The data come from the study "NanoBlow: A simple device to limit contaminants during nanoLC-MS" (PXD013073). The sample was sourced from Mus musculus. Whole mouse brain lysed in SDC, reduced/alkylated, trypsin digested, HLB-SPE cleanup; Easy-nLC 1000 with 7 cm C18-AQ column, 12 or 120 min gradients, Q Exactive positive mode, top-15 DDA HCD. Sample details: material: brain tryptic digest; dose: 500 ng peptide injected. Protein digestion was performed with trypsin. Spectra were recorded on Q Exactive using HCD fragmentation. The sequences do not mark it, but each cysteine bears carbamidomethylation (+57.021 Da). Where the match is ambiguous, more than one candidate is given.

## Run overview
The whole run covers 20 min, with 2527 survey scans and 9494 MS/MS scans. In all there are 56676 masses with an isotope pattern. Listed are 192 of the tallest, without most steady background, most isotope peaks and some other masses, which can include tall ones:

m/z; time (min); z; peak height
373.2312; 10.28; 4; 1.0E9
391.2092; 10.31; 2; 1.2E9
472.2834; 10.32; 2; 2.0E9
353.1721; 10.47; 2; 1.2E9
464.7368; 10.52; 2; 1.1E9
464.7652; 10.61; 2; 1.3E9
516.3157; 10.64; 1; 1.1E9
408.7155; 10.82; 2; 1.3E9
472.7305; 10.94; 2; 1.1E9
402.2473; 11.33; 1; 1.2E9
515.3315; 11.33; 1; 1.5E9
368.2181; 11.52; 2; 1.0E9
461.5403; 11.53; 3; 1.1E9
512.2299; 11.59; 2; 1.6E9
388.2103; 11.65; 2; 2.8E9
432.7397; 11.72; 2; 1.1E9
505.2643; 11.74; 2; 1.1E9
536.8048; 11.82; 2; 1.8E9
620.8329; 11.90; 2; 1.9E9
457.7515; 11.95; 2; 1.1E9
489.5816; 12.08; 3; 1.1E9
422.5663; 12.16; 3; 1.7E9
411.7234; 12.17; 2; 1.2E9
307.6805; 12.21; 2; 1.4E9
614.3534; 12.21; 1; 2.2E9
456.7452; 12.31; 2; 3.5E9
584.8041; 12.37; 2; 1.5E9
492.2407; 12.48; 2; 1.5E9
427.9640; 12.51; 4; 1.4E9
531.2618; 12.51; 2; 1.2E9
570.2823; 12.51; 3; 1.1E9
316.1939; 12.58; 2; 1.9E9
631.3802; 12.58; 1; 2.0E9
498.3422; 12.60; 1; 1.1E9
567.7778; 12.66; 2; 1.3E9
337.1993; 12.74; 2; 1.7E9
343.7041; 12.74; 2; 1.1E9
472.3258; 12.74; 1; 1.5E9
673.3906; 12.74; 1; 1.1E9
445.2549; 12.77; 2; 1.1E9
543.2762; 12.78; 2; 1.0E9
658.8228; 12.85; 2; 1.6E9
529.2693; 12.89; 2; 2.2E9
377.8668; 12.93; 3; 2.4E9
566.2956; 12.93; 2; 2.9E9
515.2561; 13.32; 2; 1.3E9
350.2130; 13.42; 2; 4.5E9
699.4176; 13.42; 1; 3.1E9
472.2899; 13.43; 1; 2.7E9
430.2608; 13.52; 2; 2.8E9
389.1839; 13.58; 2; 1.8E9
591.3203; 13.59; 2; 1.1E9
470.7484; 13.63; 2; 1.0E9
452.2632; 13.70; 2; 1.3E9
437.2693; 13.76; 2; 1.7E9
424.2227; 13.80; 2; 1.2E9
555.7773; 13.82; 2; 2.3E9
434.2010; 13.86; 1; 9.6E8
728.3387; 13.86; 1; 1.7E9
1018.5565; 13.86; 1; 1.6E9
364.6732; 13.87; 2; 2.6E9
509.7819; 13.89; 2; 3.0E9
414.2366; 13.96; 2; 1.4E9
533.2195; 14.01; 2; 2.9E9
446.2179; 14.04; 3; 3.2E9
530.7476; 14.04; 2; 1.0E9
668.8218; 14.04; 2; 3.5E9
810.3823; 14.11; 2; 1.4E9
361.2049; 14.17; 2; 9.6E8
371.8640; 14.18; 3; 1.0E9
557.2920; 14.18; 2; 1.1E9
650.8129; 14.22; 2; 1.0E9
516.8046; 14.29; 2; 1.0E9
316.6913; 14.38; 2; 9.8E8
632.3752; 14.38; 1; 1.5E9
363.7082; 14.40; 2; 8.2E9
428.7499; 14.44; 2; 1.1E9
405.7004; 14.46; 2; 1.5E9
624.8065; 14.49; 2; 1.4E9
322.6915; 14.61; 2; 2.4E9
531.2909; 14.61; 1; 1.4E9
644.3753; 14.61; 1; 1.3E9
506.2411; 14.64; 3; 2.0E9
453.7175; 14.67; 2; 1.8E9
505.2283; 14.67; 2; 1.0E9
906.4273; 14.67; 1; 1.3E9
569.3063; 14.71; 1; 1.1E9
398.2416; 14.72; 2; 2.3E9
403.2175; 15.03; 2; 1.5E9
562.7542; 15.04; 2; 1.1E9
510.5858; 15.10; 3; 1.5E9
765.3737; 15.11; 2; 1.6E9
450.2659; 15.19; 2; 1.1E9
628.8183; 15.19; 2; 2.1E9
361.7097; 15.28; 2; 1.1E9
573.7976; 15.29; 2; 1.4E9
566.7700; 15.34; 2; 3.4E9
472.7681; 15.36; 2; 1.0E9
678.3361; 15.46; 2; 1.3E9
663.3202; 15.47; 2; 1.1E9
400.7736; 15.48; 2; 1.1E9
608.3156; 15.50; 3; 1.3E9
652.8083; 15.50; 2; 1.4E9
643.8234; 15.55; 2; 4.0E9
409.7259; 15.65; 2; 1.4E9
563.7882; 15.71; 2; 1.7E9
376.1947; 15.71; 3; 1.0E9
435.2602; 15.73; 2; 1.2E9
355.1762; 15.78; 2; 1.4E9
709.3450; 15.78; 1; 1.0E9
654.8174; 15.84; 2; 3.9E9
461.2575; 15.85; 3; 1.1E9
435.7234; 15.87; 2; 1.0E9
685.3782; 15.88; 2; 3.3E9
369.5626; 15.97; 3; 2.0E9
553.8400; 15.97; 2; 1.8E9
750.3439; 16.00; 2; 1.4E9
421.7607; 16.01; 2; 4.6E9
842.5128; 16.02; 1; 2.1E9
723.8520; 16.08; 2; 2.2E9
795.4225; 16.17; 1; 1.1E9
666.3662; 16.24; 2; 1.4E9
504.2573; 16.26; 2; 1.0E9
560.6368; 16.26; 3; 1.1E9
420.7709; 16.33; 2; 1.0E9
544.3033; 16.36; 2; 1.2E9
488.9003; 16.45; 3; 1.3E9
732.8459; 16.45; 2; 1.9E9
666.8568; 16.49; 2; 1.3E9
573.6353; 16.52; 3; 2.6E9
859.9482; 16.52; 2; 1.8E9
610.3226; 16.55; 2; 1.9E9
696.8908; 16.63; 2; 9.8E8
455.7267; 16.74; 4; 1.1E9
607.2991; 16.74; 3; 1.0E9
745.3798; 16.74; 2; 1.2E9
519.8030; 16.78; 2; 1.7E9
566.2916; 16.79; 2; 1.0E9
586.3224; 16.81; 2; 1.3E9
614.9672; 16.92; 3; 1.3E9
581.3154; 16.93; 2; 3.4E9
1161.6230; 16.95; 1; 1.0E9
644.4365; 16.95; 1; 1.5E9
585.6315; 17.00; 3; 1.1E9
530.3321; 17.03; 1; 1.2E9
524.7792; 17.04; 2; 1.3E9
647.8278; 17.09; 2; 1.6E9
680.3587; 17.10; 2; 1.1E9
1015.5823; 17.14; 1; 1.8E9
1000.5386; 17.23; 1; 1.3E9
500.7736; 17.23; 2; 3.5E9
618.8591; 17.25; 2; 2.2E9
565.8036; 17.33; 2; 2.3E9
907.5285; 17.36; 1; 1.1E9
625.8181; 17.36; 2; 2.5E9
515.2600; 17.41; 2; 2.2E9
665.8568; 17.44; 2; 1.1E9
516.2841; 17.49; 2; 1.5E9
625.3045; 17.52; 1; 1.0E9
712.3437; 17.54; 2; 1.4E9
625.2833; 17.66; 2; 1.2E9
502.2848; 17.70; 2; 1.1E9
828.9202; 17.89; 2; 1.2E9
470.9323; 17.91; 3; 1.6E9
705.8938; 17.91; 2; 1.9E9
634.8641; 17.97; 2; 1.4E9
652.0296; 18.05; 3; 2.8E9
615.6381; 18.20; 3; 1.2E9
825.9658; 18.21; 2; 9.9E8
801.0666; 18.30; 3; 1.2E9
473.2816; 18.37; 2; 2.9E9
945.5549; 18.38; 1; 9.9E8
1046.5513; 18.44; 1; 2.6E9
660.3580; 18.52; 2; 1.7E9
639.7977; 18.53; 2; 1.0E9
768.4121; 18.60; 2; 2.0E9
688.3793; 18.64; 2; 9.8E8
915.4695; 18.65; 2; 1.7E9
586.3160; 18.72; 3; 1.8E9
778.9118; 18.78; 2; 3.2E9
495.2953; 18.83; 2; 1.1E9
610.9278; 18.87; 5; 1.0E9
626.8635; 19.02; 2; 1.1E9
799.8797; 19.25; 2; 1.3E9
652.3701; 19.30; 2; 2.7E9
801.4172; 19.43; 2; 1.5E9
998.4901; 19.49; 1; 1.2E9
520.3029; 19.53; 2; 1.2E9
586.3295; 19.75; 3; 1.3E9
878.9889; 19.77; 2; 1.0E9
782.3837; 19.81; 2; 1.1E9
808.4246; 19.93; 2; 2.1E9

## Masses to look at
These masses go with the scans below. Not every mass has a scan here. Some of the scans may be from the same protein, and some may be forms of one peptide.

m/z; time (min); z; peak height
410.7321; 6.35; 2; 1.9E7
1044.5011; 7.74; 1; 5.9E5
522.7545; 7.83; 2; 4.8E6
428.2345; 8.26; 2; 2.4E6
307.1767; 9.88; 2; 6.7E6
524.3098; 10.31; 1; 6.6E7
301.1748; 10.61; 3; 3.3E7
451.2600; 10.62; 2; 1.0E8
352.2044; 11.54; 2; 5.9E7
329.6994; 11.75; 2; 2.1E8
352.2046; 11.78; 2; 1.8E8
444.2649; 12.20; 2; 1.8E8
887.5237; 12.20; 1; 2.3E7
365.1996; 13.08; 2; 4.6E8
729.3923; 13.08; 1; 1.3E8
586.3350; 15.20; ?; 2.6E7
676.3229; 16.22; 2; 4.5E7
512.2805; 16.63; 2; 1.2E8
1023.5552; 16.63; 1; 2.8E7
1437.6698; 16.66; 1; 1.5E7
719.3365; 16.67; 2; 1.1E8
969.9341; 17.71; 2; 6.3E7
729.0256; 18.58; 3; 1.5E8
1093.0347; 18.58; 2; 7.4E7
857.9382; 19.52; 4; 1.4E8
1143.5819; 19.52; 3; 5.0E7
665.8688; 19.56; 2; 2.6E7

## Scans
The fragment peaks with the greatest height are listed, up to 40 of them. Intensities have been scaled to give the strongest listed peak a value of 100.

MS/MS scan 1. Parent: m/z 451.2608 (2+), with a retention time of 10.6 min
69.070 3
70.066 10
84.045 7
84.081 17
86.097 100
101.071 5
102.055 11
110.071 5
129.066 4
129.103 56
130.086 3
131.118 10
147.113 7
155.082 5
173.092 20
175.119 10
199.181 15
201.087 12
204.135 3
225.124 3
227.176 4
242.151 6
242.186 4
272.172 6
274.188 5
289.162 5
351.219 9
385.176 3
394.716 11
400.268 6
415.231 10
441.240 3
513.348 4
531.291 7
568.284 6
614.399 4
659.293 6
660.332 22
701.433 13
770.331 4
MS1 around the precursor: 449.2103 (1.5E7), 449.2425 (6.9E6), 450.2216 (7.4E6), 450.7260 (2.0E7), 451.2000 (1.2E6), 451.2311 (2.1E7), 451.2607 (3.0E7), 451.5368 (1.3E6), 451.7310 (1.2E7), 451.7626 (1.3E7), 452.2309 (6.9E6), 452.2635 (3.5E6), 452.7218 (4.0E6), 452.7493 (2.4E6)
Sequence: AESTIKPR (near certain)
Source protein: MICOS complex subunit Mic25 (Chchd6, Q91VN4)
What each peak is:
69.070 3 n/a
70.066 10 imm. P
84.045 7 imm. E-H2O
84.081 17 imm. K-NH3
86.097 100 imm. L/I
101.071 5 n/a
102.055 11 imm. E
110.071 5 n/a
129.066 4 n/a
129.103 56 n/a
130.086 3 n/a
131.118 10 n/a
147.113 7 n/a
155.082 5 n/a
173.092 20 a2
175.119 10 y1
199.181 15 n/a
201.087 12 b2
204.135 3 n/a
225.124 3 n/a
227.176 4 n/a
242.151 6 n/a
242.186 4 internal IK
272.172 6 y2
274.188 5 n/a
289.162 5 n/a
351.219 9 y6^2+
385.176 3 n/a
394.716 11 n/a
400.268 6 y3
415.231 10 n/a
441.240 3 n/a
513.348 4 y4
531.291 7 n/a
568.284 6 n/a
614.399 4 y5
659.293 6 n/a
660.332 22 n/a
701.433 13 y6
770.331 4 n/a

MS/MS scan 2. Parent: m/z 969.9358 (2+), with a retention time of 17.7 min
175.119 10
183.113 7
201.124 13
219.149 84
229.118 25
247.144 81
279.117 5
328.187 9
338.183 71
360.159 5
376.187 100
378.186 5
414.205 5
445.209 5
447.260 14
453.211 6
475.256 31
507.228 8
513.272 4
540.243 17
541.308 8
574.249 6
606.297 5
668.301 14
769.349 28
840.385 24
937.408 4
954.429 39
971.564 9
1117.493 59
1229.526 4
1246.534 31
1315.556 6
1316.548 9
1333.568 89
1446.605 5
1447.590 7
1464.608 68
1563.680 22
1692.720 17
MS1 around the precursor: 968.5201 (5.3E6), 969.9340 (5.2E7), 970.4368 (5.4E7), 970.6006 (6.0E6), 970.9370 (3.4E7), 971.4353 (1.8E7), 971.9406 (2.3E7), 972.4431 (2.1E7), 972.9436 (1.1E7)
Sequence: FVEVMSEYNATQSDYR (near certain)
Source protein: Syntaxin-1A (Stx1a, O35526)
What each peak is:
175.119 10 y1
183.113 7 n/a
201.124 13 internal VE-CO
219.149 84 a2
229.118 25 internal VE
247.144 81 b2
279.117 5 n/a
328.187 9 internal VEV
338.183 71 y2
360.159 5 internal EVM
376.187 100 b3
378.186 5 n/a
414.205 5 n/a
445.209 5 n/a
447.260 14 a4
453.211 6 y3
475.256 31 b4
507.228 8 n/a
513.272 4 n/a
540.243 17 y4
541.308 8 n/a
574.249 6 n/a
606.297 5 b5
668.301 14 y5
769.349 28 y6
840.385 24 y7
937.408 4 y8-NH3
954.429 39 y8
971.564 9 n/a
1117.493 59 y9
1229.526 4 n/a
1246.534 31 y10
1315.556 6 y11-H2O
1316.548 9 y11-NH3
1333.568 89 y11
1446.605 5 y12-H2O
1447.590 7 y12-NH3
1464.608 68 y12
1563.680 22 y13
1692.720 17 y14

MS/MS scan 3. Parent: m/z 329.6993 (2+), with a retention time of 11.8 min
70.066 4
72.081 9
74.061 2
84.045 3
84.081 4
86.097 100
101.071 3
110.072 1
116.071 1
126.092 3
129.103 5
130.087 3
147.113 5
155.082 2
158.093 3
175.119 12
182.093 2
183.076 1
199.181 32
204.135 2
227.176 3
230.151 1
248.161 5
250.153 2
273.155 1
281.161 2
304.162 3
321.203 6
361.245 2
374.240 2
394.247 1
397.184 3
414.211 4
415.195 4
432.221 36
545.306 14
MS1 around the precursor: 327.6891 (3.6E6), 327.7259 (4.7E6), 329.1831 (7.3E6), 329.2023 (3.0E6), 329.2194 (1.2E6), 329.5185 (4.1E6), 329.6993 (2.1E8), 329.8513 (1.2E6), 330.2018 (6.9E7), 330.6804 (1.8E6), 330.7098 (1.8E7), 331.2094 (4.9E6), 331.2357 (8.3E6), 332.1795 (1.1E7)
Sequence: LGGGLGGK (very likely)
Source protein: U11/U12 small nuclear ribonucleoprotein 35 kDa protein (Snrnp35, Q9D384)
What each peak is:
70.066 4 n/a
72.081 9 n/a
74.061 2 n/a
84.045 3 n/a
84.081 4 imm. K-NH3
86.097 100 imm. L/I
101.071 3 n/a
110.072 1 n/a
116.071 1 n/a
126.092 3 n/a
129.103 5 y1-H2O
130.087 3 y1-NH3
147.113 5 y1
155.082 2 n/a
158.093 3 n/a
175.119 12 n/a
182.093 2 n/a
183.076 1 n/a
199.181 32 n/a
204.135 2 y2
227.176 3 n/a
230.151 1 n/a
248.161 5 n/a
250.153 2 n/a
273.155 1 y7^2+
281.161 2 n/a
304.162 3 n/a
321.203 6 n/a
361.245 2 n/a
374.240 2 y4
394.247 1 n/a
397.184 3 n/a
414.211 4 n/a
415.195 4 n/a
432.221 36 n/a
545.306 14 y7

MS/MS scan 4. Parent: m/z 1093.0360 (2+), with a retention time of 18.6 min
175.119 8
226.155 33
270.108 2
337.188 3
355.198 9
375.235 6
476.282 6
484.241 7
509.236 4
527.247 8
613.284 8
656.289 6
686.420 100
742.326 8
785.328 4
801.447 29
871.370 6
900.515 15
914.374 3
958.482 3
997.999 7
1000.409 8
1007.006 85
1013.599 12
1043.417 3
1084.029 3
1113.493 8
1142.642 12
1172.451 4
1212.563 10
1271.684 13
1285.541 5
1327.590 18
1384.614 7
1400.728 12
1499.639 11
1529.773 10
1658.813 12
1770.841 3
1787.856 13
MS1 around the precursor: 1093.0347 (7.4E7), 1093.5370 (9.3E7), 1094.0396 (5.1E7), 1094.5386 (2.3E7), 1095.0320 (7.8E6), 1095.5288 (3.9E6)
Sequence: GDPKEEEEEELVDPLTTVR (near certain)
Source protein: Cytochrome b-c1 complex subunit 6, mitochondrial (Uqcrh, P99028)
What each peak is:
175.119 8 y1
226.155 33 internal PK
270.108 2 b3
337.188 3 internal PKE-H2O
355.198 9 internal PKE
375.235 6 y3
476.282 6 y4
484.241 7 internal PKEE
509.236 4 b5-H2O
527.247 8 b5
613.284 8 internal PKEEE
656.289 6 b6
686.420 100 y6
742.326 8 internal PKEEEE
785.328 4 b7
801.447 29 y7
871.370 6 n/a
900.515 15 y8
914.374 3 b8
958.482 3 y16^2+
997.999 7 y17-H2O^2+
1000.409 8 n/a
1007.006 85 y17^2+
1013.599 12 y9
1043.417 3 b9
1084.029 3 p-H2O^2+
1113.493 8 n/a
1142.642 12 y10
1172.451 4 b10
1212.563 10 n/a
1271.684 13 y11
1285.541 5 b11
1327.590 18 n/a
1384.614 7 b12
1400.728 12 y12
1499.639 11 b13
1529.773 10 y13
1658.813 12 y14
1770.841 3 y15-NH3
1787.856 13 y15

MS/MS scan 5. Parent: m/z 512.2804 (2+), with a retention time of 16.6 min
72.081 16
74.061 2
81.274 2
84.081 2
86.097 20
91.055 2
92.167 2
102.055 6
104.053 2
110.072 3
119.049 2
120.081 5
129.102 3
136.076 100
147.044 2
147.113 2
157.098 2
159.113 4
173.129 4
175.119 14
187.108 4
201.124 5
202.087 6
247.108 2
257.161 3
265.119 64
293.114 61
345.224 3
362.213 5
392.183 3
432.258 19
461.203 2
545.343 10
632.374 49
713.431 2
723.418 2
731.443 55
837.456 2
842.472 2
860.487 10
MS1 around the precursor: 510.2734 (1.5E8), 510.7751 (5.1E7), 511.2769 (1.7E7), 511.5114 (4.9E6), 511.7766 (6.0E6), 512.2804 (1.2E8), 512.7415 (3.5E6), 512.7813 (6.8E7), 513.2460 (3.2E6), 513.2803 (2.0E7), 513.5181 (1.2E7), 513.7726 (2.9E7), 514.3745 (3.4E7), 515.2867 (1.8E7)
Sequence: YEVSISAVR (near certain)
Source protein: Tenascin-R (Tnr, Q8BYI9)
What each peak is:
72.081 16 imm. V
74.061 2 n/a
81.274 2 n/a
84.081 2 n/a
86.097 20 imm. L/I
91.055 2 n/a
92.167 2 n/a
102.055 6 imm. E
104.053 2 n/a
110.072 3 n/a
119.049 2 n/a
120.081 5 n/a
129.102 3 n/a
136.076 100 imm. Y
147.044 2 n/a
147.113 2 n/a
157.098 2 n/a
159.113 4 internal VS-CO
173.129 4 internal SI-CO
175.119 14 y1
187.108 4 internal VS
201.124 5 internal SI
202.087 6 n/a
247.108 2 n/a
257.161 3 y2-NH3
265.119 64 a2
293.114 61 b2
345.224 3 y3
362.213 5 n/a
392.183 3 b3
432.258 19 y4
461.203 2 b4-H2O
545.343 10 y5
632.374 49 y6
713.431 2 y7-H2O
723.418 2 n/a
731.443 55 y7
837.456 2 n/a
842.472 2 y8-H2O
860.487 10 y8

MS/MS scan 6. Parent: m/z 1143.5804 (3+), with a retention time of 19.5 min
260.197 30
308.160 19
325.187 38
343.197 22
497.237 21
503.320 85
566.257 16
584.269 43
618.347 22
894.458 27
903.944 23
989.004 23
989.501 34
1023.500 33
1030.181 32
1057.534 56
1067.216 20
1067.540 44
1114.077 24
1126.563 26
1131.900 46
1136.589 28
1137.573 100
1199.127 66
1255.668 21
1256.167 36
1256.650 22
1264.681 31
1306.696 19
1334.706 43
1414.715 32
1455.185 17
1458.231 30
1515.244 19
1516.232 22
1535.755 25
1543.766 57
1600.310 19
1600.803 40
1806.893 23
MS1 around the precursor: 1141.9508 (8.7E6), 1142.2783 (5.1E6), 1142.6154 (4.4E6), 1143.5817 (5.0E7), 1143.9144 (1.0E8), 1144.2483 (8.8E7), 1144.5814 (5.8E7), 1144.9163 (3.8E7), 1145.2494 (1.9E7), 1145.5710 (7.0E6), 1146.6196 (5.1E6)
Sequence: QTIGNSCGTIGLIHAVANNQDKLEFEDGSVLK (near certain)
Source protein: Ubiquitin carboxyl-terminal hydrolase isozyme L1 (Uchl1, Q9R0P9)
What each peak is:
260.197 30 y2
308.160 19 n/a
325.187 38 b3-H2O
343.197 22 b3
497.237 21 b5-NH3
503.320 85 y5
566.257 16 n/a
584.269 43 b6-NH3
618.347 22 y6
894.458 27 y8
903.944 23 y16^2+
989.004 23 y18^2+
989.501 34 y18^2+ M+1
1023.500 33 y9
1030.181 32 n/a
1057.534 56 y19^2+
1067.216 20 n/a
1067.540 44 n/a
1114.077 24 y20^2+
1126.563 26 n/a
1131.900 46 n/a
1136.589 28 y10
1137.573 100 p-H2O^3+
1199.127 66 y22^2+
1255.668 21 y23^2+
1256.167 36 y23^2+ M+1
1256.650 22 n/a
1264.681 31 y11
1306.696 19 n/a
1334.706 43 y25^2+
1414.715 32 y26^2+
1455.185 17 b27-NH3^2+
1458.231 30 y27^2+
1515.244 19 y28^2+
1516.232 22 n/a
1535.755 25 n/a
1543.766 57 y29^2+
1600.310 19 y30^2+
1600.803 40 y30^2+ M+1
1806.893 23 y16

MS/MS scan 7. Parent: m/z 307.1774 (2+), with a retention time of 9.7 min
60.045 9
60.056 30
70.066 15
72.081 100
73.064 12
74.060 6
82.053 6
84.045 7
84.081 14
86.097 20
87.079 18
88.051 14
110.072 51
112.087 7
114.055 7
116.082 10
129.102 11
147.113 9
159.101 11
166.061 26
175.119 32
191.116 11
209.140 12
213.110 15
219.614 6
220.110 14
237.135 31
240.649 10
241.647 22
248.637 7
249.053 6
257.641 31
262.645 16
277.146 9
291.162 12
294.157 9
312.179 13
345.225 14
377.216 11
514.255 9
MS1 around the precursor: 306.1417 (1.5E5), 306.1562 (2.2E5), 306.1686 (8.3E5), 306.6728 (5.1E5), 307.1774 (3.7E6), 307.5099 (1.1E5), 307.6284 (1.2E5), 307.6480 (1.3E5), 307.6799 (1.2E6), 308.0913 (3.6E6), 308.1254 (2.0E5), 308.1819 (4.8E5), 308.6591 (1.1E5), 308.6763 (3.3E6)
Sequence: no peptide assigned

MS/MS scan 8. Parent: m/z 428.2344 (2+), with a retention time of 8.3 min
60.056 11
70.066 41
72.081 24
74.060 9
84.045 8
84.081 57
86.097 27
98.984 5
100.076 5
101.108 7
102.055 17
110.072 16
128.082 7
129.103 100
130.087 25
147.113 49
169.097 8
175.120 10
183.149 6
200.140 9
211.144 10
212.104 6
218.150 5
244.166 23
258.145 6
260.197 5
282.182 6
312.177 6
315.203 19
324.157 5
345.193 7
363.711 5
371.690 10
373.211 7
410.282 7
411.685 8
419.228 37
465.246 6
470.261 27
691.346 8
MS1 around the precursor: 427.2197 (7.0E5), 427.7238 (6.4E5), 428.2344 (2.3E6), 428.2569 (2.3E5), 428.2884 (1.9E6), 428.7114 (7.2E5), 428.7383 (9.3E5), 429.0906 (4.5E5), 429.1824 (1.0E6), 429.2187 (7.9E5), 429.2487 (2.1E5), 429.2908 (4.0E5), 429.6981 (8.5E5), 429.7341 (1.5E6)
Sequence: EGAKPPEK (near certain)
Source protein: Neurofilament heavy polypeptide (Nefh, P19246)
What each peak is:
60.056 11 n/a
70.066 41 imm. P
72.081 24 n/a
74.060 9 n/a
84.045 8 imm. E-H2O
84.081 57 imm. K-NH3
86.097 27 n/a
98.984 5 n/a
100.076 5 n/a
101.108 7 imm. K
102.055 17 a1
110.072 16 n/a
128.082 7 n/a
129.103 100 y1-H2O
130.087 25 y1-NH3
147.113 49 y1
169.097 8 n/a
175.120 10 n/a
183.149 6 n/a
200.140 9 n/a
211.144 10 n/a
212.104 6 n/a
218.150 5 n/a
244.166 23 n/a
258.145 6 y2-H2O
260.197 5 n/a
282.182 6 n/a
312.177 6 n/a
315.203 19 n/a
324.157 5 internal PPE
345.193 7 n/a
363.711 5 y7^2+
371.690 10 n/a
373.211 7 y3
410.282 7 n/a
411.685 8 n/a
419.228 37 p-H2O^2+
465.246 6 b5-H2O
470.261 27 y4
691.346 8 b7-H2O

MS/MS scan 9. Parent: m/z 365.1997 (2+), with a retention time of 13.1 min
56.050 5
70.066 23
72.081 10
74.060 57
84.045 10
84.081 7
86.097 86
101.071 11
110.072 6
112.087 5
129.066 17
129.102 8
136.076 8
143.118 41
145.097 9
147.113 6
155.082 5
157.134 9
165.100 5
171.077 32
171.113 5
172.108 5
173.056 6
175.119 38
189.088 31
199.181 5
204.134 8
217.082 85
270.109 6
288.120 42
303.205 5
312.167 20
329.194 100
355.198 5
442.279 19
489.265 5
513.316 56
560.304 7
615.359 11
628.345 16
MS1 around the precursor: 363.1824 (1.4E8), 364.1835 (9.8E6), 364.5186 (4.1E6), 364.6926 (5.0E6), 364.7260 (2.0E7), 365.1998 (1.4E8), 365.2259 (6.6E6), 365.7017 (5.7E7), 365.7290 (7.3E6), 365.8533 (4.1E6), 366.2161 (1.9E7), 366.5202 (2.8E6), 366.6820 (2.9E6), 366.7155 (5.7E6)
Sequence: TDAIPGR (near certain)
Source protein: Cytochrome c oxidase subunit 2 (Mtco2, P00405)
What each peak is:
56.050 5 n/a
70.066 23 imm. P
72.081 10 n/a
74.060 57 a1
84.045 10 n/a
84.081 7 n/a
86.097 86 imm. L/I
101.071 11 n/a
110.072 6 n/a
112.087 5 imm. R-NH3
129.066 17 n/a
129.102 8 n/a
136.076 8 n/a
143.118 41 n/a
145.097 9 n/a
147.113 6 n/a
155.082 5 internal PG
157.134 9 n/a
165.100 5 n/a
171.077 32 n/a
171.113 5 n/a
172.108 5 n/a
173.056 6 n/a
175.119 38 y1
189.088 31 a2
199.181 5 n/a
204.134 8 n/a
217.082 85 b2
270.109 6 b3-H2O
288.120 42 b3
303.205 5 n/a
312.167 20 y3-NH3
329.194 100 y3
355.198 5 n/a
442.279 19 y4
489.265 5 n/a
513.316 56 y5
560.304 7 n/a
615.359 11 n/a
628.345 16 y6

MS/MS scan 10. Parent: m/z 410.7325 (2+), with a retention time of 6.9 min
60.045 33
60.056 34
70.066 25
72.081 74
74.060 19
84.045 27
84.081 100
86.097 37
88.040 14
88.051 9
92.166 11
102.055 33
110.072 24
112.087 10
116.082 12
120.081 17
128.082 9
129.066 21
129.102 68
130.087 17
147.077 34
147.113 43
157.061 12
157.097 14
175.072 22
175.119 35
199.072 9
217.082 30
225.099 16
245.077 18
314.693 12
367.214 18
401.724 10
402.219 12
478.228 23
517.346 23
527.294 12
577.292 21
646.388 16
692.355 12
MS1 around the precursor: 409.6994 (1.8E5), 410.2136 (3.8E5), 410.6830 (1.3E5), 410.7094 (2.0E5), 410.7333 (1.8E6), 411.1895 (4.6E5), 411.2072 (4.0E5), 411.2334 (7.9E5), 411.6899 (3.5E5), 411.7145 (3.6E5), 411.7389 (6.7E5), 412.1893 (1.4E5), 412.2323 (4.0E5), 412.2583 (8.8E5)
Sequence: SSETLRK (near certain)
Source protein: 2',3'-cyclic-nucleotide 3'-phosphodiesterase (Cnp, P16330)
What each peak is:
60.045 33 a1
60.056 34 n/a
70.066 25 n/a
72.081 74 n/a
74.060 19 imm. T
84.045 27 imm. E-H2O
84.081 100 imm. K-NH3
86.097 37 imm. L/I
88.040 14 n/a
88.051 9 n/a
92.166 11 n/a
102.055 33 imm. E
110.072 24 n/a
112.087 10 imm. R-NH3
116.082 12 n/a
120.081 17 n/a
128.082 9 n/a
129.066 21 n/a
129.102 68 y1-H2O
130.087 17 y1-NH3
147.077 34 a2
147.113 43 y1
157.061 12 b2-H2O
157.097 14 n/a
175.072 22 b2
175.119 35 n/a
199.072 9 n/a
217.082 30 n/a
225.099 16 n/a
245.077 18 n/a
314.693 12 y5-H2O^2+
367.214 18 y6^2+
401.724 10 p-H2O^2+
402.219 12 p-NH3^2+
478.228 23 n/a
517.346 23 y4
527.294 12 n/a
577.292 21 n/a
646.388 16 y5
692.355 12 n/a

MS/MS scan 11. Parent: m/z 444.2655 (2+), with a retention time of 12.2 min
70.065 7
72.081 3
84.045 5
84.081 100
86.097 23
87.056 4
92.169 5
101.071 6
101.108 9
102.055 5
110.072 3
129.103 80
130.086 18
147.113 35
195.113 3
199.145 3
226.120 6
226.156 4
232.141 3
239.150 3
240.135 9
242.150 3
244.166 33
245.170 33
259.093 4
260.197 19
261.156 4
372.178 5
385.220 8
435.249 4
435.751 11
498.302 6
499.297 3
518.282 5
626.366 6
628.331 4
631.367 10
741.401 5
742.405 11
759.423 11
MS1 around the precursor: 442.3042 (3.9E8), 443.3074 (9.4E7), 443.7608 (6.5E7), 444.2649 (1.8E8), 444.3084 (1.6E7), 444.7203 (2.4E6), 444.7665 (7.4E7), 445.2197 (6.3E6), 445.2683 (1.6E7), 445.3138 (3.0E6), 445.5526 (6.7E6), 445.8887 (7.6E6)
Sequence: KQIEELK (near certain)
Source protein: Ubiquitin carboxyl-terminal hydrolase isozyme L1 (Uchl1, Q9R0P9) (or a close relative)
What each peak is:
70.065 7 n/a
72.081 3 n/a
84.045 5 imm. E-H2O
84.081 100 imm. K-NH3
86.097 23 imm. L/I
87.056 4 n/a
92.169 5 n/a
101.071 6 imm. Q
101.108 9 a1
102.055 5 imm. E
110.072 3 n/a
129.103 80 y1-H2O
130.086 18 y1-NH3
147.113 35 y1
195.113 3 n/a
199.145 3 n/a
226.120 6 n/a
226.156 4 n/a
232.141 3 n/a
239.150 3 b2-H2O
240.135 9 b2-NH3
242.150 3 n/a
244.166 33 n/a
245.170 33 n/a
259.093 4 n/a
260.197 19 y2
261.156 4 n/a
372.178 5 internal IEE
385.220 8 n/a
435.249 4 n/a
435.751 11 p-NH3^2+
498.302 6 n/a
499.297 3 n/a
518.282 5 y4
626.366 6 n/a
628.331 4 b5
631.367 10 y5
741.401 5 n/a
742.405 11 y6-NH3
759.423 11 y6

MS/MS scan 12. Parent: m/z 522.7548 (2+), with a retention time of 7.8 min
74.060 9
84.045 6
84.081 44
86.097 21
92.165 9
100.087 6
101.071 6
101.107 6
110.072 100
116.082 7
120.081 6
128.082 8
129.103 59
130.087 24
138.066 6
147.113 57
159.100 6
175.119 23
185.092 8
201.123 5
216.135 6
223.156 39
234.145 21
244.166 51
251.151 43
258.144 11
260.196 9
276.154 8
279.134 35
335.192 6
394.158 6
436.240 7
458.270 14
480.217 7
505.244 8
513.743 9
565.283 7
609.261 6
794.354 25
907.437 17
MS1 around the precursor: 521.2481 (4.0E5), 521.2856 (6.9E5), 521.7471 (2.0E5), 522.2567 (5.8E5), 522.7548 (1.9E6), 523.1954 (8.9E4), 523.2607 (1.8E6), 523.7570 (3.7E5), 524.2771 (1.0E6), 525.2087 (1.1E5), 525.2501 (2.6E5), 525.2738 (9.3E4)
Sequence: HLNDETTSK (near certain)
Source protein: CYFIP-related Rac1 interactor B (Cyrib, Q921M7)
What each peak is:
74.060 9 imm. T
84.045 6 imm. E-H2O
84.081 44 imm. K-NH3
86.097 21 imm. L/I
92.165 9 n/a
100.087 6 n/a
101.071 6 n/a
101.107 6 imm. K
110.072 100 imm. H
116.082 7 n/a
120.081 6 n/a
128.082 8 n/a
129.103 59 y1-H2O
130.087 24 y1-NH3
138.066 6 n/a
147.113 57 y1
159.100 6 n/a
175.119 23 n/a
185.092 8 n/a
201.123 5 n/a
216.135 6 y2-H2O
223.156 39 a2
234.145 21 y2
244.166 51 n/a
251.151 43 b2
258.144 11 n/a
260.196 9 n/a
276.154 8 n/a
279.134 35 n/a
335.192 6 y3
394.158 6 n/a
436.240 7 y4
458.270 14 n/a
480.217 7 b4
505.244 8 n/a
513.743 9 p-H2O^2+
565.283 7 y5
609.261 6 b5
794.354 25 y7
907.437 17 y8

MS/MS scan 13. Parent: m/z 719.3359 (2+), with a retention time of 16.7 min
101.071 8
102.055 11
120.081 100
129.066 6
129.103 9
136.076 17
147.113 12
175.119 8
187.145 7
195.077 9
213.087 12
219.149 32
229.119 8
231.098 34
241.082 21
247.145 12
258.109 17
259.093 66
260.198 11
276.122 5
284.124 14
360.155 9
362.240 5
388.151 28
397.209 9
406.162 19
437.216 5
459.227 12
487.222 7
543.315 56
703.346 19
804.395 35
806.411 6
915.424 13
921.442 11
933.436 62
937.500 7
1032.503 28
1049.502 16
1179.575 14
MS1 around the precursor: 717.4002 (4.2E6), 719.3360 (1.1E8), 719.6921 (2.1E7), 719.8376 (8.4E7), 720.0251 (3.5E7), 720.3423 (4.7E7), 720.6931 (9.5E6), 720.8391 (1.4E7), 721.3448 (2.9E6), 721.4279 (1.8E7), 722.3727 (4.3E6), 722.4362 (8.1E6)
Sequence: EEFVETCPGELK (near certain)
Source protein: Microtubule-associated protein 2 (Map2, P20357)
What each peak is:
101.071 8 n/a
102.055 11 a1
120.081 100 imm. F
129.066 6 n/a
129.103 9 y1-H2O
136.076 17 n/a
147.113 12 y1
175.119 8 n/a
187.145 7 n/a
195.077 9 n/a
213.087 12 n/a
219.149 32 internal FV-CO
229.119 8 internal VE
231.098 34 a2
241.082 21 b2-H2O
247.145 12 internal FV
258.109 17 n/a
259.093 66 b2
260.198 11 y2
276.122 5 n/a
284.124 14 internal PGE
360.155 9 n/a
362.240 5 n/a
388.151 28 b3-H2O
397.209 9 internal PGEL
406.162 19 b3
437.216 5 n/a
459.227 12 n/a
487.222 7 b4-H2O
543.315 56 y5
703.346 19 y6
804.395 35 y7
806.411 6 n/a
915.424 13 y8-H2O
921.442 11 n/a
933.436 62 y8
937.500 7 n/a
1032.503 28 y9
1049.502 16 n/a
1179.575 14 y10

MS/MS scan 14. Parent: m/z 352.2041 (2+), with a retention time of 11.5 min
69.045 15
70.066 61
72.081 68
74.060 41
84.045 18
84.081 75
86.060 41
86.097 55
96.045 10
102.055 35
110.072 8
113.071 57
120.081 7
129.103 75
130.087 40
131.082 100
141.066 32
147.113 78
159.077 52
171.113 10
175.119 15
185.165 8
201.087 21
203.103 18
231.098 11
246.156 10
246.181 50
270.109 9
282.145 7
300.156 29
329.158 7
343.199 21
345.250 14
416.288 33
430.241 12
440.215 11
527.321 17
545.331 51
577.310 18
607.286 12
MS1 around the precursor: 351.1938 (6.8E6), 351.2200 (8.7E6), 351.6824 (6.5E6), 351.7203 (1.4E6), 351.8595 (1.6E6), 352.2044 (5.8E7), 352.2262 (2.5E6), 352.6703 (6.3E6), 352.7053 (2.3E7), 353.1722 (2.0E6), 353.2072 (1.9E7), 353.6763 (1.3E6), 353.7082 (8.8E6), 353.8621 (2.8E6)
Sequence: GTEAVVK (near certain)
Source protein: Plasma membrane calcium-transporting ATPase 2 (Atp2b2, Q9R0K7)
What each peak is:
69.045 15 n/a
70.066 61 n/a
72.081 68 imm. V
74.060 41 imm. T
84.045 18 imm. E-H2O
84.081 75 imm. K-NH3
86.060 41 n/a
86.097 55 n/a
96.045 10 n/a
102.055 35 imm. E
110.072 8 n/a
113.071 57 n/a
120.081 7 n/a
129.103 75 y1-H2O
130.087 40 y1-NH3
131.082 100 a2
141.066 32 b2-H2O
147.113 78 y1
159.077 52 b2
171.113 10 internal AV
175.119 15 n/a
185.165 8 n/a
201.087 21 internal EA
203.103 18 internal TE-CO
231.098 11 internal TE
246.156 10 n/a
246.181 50 y2
270.109 9 b3-H2O
282.145 7 internal EAV-H2O
300.156 29 internal EAV
329.158 7 n/a
343.199 21 p-H2O^2+
345.250 14 y3
416.288 33 y4
430.241 12 n/a
440.215 11 b5-H2O
527.321 17 y5-H2O
545.331 51 y5
577.310 18 n/a
607.286 12 n/a

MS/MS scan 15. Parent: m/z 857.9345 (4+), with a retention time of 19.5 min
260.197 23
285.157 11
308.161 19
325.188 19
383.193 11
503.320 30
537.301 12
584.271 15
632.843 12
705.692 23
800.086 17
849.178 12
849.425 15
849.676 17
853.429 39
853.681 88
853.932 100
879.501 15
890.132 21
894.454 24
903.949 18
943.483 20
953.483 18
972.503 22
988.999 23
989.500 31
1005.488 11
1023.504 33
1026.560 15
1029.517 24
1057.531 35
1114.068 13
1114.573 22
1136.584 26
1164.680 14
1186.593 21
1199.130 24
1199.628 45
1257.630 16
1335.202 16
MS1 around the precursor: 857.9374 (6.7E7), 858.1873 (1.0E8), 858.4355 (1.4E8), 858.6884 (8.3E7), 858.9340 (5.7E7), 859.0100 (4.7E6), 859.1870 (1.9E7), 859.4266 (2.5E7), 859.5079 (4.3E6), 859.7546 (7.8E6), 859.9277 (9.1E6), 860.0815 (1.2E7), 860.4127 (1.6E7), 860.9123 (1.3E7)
The same neutral mass as scan 6, at another charge and at about the same time. Recurring here: that scan's y8, y9, y10, y16^2+, y18^2+, y19^2+, y20^2+ and y22^2+.
Sequence: QTIGNSCGTIGLIHAVANNQDKLEFEDGSVLK (near certain)
Source protein: Ubiquitin carboxyl-terminal hydrolase isozyme L1 (Uchl1, Q9R0P9)
What each peak is:
260.197 23 y2
285.157 11 internal IGN
308.161 19 n/a
325.188 19 b3-H2O
383.193 11 b4-NH3
503.320 30 y5
537.301 12 n/a
584.271 15 b6-NH3
632.843 12 y11^2+
705.692 23 n/a
800.086 17 n/a
849.178 12 n/a
849.425 15 n/a
849.676 17 n/a
853.429 39 p-H2O^4+
853.681 88 p-NH3^4+
853.932 100 p-NH3^4+ M+1
879.501 15 n/a
890.132 21 y25^3+
894.454 24 y8
903.949 18 y16^2+
943.483 20 y26^3+
953.483 18 y17^2+
972.503 22 y27^3+
988.999 23 y18^2+
989.500 31 y18^2+ M+1
1005.488 11 y9-H2O
1023.504 33 y9
1026.560 15 n/a
1029.517 24 y29^3+
1057.531 35 y19^2+
1114.068 13 y20^2+
1114.573 22 y20^2+ M+1
1136.584 26 y10
1164.680 14 n/a
1186.593 21 n/a
1199.130 24 y22^2+
1199.628 45 y22^2+ M+1
1257.630 16 n/a
1335.202 16 n/a

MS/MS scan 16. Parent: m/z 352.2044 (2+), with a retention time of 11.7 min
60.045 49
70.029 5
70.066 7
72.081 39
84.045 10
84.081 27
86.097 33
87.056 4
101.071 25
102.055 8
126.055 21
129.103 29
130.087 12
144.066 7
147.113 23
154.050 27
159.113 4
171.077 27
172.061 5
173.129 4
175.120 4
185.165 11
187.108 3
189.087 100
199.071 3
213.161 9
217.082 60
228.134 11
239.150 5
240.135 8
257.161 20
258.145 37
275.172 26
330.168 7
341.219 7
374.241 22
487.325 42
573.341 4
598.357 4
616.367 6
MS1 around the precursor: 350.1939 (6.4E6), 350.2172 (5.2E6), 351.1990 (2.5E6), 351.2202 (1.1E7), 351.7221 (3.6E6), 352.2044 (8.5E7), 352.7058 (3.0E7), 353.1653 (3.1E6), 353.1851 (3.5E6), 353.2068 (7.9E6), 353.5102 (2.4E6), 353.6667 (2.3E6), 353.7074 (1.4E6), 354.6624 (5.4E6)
Sequence: SELGAVK (likely)
What each peak is:
60.045 49 a1
70.029 5 n/a
70.066 7 n/a
72.081 39 imm. V
84.045 10 imm. E-H2O
84.081 27 imm. K-NH3
86.097 33 imm. L/I
87.056 4 n/a
101.071 25 n/a
102.055 8 imm. E
126.055 21 n/a
129.103 29 y1-H2O
130.087 12 y1-NH3
144.066 7 n/a
147.113 23 y1
154.050 27 n/a
159.113 4 n/a
171.077 27 n/a
172.061 5 n/a
173.129 4 n/a
175.120 4 n/a
185.165 11 n/a
187.108 3 n/a
189.087 100 a2
199.071 3 b2-H2O
213.161 9 n/a
217.082 60 b2
228.134 11 internal GAV
239.150 5 n/a
240.135 8 n/a
257.161 20 n/a
258.145 37 n/a
275.172 26 n/a
330.168 7 b3
341.219 7 internal LGAV
374.241 22 y4
487.325 42 y5
573.341 4 n/a
598.357 4 y6-H2O
616.367 6 y6

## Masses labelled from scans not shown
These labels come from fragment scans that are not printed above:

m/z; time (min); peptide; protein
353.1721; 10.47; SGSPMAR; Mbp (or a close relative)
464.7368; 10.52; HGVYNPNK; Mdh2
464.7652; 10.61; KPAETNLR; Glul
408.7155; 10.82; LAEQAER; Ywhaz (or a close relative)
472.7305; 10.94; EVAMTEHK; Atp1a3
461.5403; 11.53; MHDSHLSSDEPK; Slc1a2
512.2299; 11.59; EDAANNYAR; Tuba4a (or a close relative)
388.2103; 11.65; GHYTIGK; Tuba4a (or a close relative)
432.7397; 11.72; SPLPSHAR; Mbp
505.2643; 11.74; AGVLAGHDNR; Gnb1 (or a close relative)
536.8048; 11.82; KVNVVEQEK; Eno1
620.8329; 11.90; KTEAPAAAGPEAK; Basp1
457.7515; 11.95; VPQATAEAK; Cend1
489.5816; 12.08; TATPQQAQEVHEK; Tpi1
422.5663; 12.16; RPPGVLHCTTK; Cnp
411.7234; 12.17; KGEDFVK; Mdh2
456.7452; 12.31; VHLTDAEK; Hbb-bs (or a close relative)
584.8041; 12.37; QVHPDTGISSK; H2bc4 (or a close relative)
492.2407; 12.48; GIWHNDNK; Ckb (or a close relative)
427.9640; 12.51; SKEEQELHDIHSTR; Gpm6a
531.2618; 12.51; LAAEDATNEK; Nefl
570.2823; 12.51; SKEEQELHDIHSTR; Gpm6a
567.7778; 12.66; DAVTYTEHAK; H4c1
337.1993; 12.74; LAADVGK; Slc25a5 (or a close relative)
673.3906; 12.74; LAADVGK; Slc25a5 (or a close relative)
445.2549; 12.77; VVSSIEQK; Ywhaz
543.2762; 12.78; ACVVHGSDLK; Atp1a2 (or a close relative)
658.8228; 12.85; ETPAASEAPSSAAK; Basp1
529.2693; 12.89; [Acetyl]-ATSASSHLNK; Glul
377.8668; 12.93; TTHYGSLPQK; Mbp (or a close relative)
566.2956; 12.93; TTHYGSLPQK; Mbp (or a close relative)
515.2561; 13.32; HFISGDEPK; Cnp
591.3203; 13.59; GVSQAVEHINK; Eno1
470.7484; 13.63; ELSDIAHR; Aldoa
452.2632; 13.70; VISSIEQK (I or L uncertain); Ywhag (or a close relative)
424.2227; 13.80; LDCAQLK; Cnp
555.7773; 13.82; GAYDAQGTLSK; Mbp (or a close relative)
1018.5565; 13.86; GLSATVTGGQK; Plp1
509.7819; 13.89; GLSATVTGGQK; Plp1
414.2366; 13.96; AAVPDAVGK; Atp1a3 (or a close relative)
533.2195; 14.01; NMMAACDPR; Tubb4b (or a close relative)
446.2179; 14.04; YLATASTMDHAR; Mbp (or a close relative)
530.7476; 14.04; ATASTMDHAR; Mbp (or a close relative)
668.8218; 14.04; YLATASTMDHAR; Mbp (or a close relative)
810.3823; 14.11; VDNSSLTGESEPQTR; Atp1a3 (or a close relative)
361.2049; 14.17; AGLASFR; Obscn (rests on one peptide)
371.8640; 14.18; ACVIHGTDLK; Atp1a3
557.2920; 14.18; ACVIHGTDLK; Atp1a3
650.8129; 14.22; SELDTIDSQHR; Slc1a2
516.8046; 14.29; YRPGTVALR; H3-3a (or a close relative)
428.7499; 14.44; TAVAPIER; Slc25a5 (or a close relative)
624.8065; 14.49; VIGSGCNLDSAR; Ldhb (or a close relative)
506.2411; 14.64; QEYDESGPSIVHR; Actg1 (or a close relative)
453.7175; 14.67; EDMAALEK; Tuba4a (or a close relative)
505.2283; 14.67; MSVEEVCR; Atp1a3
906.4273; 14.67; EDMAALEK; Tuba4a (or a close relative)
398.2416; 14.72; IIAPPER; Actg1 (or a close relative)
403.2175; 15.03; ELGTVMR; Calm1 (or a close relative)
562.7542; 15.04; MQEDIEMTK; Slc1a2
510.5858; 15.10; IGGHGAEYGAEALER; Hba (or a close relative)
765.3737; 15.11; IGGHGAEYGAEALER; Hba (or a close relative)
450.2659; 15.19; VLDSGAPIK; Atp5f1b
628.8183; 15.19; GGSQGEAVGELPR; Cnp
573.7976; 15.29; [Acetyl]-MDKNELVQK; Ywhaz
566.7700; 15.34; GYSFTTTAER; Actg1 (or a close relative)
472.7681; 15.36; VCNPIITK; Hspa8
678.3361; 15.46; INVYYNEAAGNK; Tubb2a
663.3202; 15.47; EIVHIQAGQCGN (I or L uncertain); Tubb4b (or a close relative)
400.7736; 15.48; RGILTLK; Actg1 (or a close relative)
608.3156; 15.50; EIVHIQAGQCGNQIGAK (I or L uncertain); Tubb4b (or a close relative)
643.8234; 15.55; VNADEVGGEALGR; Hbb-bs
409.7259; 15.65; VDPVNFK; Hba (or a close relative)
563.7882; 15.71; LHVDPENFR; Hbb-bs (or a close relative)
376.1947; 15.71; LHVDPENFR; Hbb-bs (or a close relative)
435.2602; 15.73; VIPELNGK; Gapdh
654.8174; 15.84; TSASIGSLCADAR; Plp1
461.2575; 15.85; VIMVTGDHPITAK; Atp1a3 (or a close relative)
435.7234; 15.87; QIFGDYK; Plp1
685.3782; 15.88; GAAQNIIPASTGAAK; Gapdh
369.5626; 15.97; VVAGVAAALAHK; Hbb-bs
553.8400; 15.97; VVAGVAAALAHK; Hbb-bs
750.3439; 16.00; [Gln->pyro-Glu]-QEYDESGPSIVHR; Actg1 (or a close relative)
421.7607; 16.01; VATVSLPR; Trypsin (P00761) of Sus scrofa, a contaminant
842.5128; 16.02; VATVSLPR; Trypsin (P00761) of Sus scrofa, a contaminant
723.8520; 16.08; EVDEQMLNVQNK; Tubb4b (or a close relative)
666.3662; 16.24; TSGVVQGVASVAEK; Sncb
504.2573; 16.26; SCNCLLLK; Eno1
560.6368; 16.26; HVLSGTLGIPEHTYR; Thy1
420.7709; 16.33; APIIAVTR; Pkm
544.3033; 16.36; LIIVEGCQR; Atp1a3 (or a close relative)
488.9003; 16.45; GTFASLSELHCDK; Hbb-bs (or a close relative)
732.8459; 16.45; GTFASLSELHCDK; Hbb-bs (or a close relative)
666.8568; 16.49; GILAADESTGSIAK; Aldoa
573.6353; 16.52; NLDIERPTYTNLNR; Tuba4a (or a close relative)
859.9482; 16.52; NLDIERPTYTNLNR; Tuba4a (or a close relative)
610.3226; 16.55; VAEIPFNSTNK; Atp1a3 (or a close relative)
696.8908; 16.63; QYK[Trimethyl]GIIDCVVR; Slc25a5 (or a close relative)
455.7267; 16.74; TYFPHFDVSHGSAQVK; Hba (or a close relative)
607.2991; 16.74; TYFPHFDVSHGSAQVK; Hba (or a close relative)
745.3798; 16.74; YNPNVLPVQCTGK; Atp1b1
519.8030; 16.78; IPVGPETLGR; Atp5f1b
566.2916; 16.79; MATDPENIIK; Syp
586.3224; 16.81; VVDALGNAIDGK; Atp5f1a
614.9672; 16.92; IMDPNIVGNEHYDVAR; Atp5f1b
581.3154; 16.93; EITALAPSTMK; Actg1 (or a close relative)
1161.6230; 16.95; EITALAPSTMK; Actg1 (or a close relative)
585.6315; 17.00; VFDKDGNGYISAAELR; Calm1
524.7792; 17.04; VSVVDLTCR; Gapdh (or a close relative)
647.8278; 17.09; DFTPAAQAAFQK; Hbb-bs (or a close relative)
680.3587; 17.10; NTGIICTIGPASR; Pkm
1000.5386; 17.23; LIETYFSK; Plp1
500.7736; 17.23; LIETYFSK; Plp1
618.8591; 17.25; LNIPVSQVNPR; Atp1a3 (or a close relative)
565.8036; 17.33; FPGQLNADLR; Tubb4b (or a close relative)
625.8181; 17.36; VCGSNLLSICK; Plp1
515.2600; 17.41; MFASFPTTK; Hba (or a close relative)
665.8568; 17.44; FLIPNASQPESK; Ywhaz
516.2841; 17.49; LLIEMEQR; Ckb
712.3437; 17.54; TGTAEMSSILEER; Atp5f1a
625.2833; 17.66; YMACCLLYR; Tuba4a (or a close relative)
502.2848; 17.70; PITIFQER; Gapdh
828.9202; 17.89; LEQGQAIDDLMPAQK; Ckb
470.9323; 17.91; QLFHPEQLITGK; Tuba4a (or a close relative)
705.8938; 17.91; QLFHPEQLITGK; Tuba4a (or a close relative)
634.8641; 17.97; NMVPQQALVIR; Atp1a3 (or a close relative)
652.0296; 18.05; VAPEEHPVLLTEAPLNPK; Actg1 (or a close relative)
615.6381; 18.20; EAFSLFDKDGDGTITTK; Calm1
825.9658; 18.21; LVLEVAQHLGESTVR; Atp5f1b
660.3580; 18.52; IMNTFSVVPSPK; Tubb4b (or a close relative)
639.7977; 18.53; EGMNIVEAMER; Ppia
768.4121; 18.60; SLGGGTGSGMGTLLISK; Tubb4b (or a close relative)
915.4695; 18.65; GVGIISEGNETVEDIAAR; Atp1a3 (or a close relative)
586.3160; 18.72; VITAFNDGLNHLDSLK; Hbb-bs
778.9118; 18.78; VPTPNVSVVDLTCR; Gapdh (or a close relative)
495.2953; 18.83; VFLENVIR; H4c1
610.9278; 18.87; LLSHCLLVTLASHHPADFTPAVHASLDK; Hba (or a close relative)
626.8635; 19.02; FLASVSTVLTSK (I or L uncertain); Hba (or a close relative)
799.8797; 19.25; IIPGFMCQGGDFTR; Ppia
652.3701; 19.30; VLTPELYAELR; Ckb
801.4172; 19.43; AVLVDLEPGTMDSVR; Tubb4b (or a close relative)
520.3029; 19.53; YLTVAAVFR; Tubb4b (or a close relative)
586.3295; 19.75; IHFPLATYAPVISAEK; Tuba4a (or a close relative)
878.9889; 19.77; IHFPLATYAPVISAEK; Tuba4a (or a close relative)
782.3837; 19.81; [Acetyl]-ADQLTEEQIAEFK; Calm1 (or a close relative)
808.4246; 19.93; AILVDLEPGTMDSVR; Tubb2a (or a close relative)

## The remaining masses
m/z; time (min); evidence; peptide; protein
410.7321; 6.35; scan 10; SSETLRK; Cnp
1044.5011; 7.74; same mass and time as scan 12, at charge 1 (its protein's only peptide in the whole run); HLNDETTSK; Cyrib (rests on one peptide)
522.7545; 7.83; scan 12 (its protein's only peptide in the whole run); HLNDETTSK; Cyrib (rests on one peptide)
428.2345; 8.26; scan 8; EGAKPPEK; Nefh
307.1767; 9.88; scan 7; not assigned; -
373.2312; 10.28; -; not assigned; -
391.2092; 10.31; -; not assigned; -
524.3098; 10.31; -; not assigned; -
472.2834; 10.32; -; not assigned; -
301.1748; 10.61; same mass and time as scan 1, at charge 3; AESTIKPR; Chchd6
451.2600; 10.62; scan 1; AESTIKPR; Chchd6
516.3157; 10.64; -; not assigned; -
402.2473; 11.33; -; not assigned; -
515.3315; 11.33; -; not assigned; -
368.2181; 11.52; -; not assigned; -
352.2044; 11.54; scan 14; GTEAVVK; Atp2b2
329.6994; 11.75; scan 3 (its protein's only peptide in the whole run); LGGGLGGK; Snrnp35 (rests on one peptide)
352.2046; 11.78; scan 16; SELGAVK (uncertain); -
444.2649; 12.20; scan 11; KQIEELK; Uchl1 (or a close relative)
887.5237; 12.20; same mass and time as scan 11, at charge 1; KQIEELK; Uchl1 (or a close relative)
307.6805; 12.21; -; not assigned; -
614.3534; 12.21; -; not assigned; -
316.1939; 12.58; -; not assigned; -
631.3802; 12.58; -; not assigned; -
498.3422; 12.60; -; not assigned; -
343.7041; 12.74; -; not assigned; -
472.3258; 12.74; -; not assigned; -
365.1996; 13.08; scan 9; TDAIPGR; Mtco2
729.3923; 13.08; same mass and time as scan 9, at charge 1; TDAIPGR; Mtco2
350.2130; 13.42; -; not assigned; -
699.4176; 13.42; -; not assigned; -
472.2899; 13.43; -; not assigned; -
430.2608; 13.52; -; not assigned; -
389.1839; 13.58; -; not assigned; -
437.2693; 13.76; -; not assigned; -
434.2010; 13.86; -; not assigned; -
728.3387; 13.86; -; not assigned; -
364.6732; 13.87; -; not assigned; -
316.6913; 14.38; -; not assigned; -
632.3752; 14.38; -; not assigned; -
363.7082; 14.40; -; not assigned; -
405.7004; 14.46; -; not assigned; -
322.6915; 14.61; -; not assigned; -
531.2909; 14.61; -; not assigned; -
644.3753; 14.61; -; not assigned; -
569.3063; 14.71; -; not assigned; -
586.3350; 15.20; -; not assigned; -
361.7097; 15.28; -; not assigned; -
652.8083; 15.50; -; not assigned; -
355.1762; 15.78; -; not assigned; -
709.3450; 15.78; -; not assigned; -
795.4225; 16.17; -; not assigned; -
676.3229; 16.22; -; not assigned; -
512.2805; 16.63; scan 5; YEVSISAVR; Tnr
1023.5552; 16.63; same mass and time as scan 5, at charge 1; YEVSISAVR; Tnr
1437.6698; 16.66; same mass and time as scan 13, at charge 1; EEFVETCPGELK; Map2
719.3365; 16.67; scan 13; EEFVETCPGELK; Map2
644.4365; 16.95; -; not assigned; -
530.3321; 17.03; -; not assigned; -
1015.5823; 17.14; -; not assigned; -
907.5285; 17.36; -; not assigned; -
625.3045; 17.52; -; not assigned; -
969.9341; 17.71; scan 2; FVEVMSEYNATQSDYR; Stx1a
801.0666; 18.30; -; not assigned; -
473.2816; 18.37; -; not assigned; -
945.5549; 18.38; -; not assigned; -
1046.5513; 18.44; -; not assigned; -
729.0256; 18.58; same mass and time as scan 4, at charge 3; GDPKEEEEEELVDPLTTVR; Uqcrh
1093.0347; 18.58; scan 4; GDPKEEEEEELVDPLTTVR; Uqcrh
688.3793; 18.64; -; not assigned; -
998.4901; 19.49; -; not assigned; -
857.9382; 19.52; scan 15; QTIGNSCGTIGLIHAVANNQDKLEFEDGSVLK; Uchl1
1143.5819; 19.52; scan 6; QTIGNSCGTIGLIHAVANNQDKLEFEDGSVLK; Uchl1
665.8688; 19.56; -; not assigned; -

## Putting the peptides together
- Scans 6, 11 and 15: 2 peptides of Ubiquitin carboxyl-terminal hydrolase isozyme L1 (Uchl1, Q9R0P9). These scans cover residues 65-71 and 84-115 of its 223 residues. 1 of the peptides could also come from a close relative.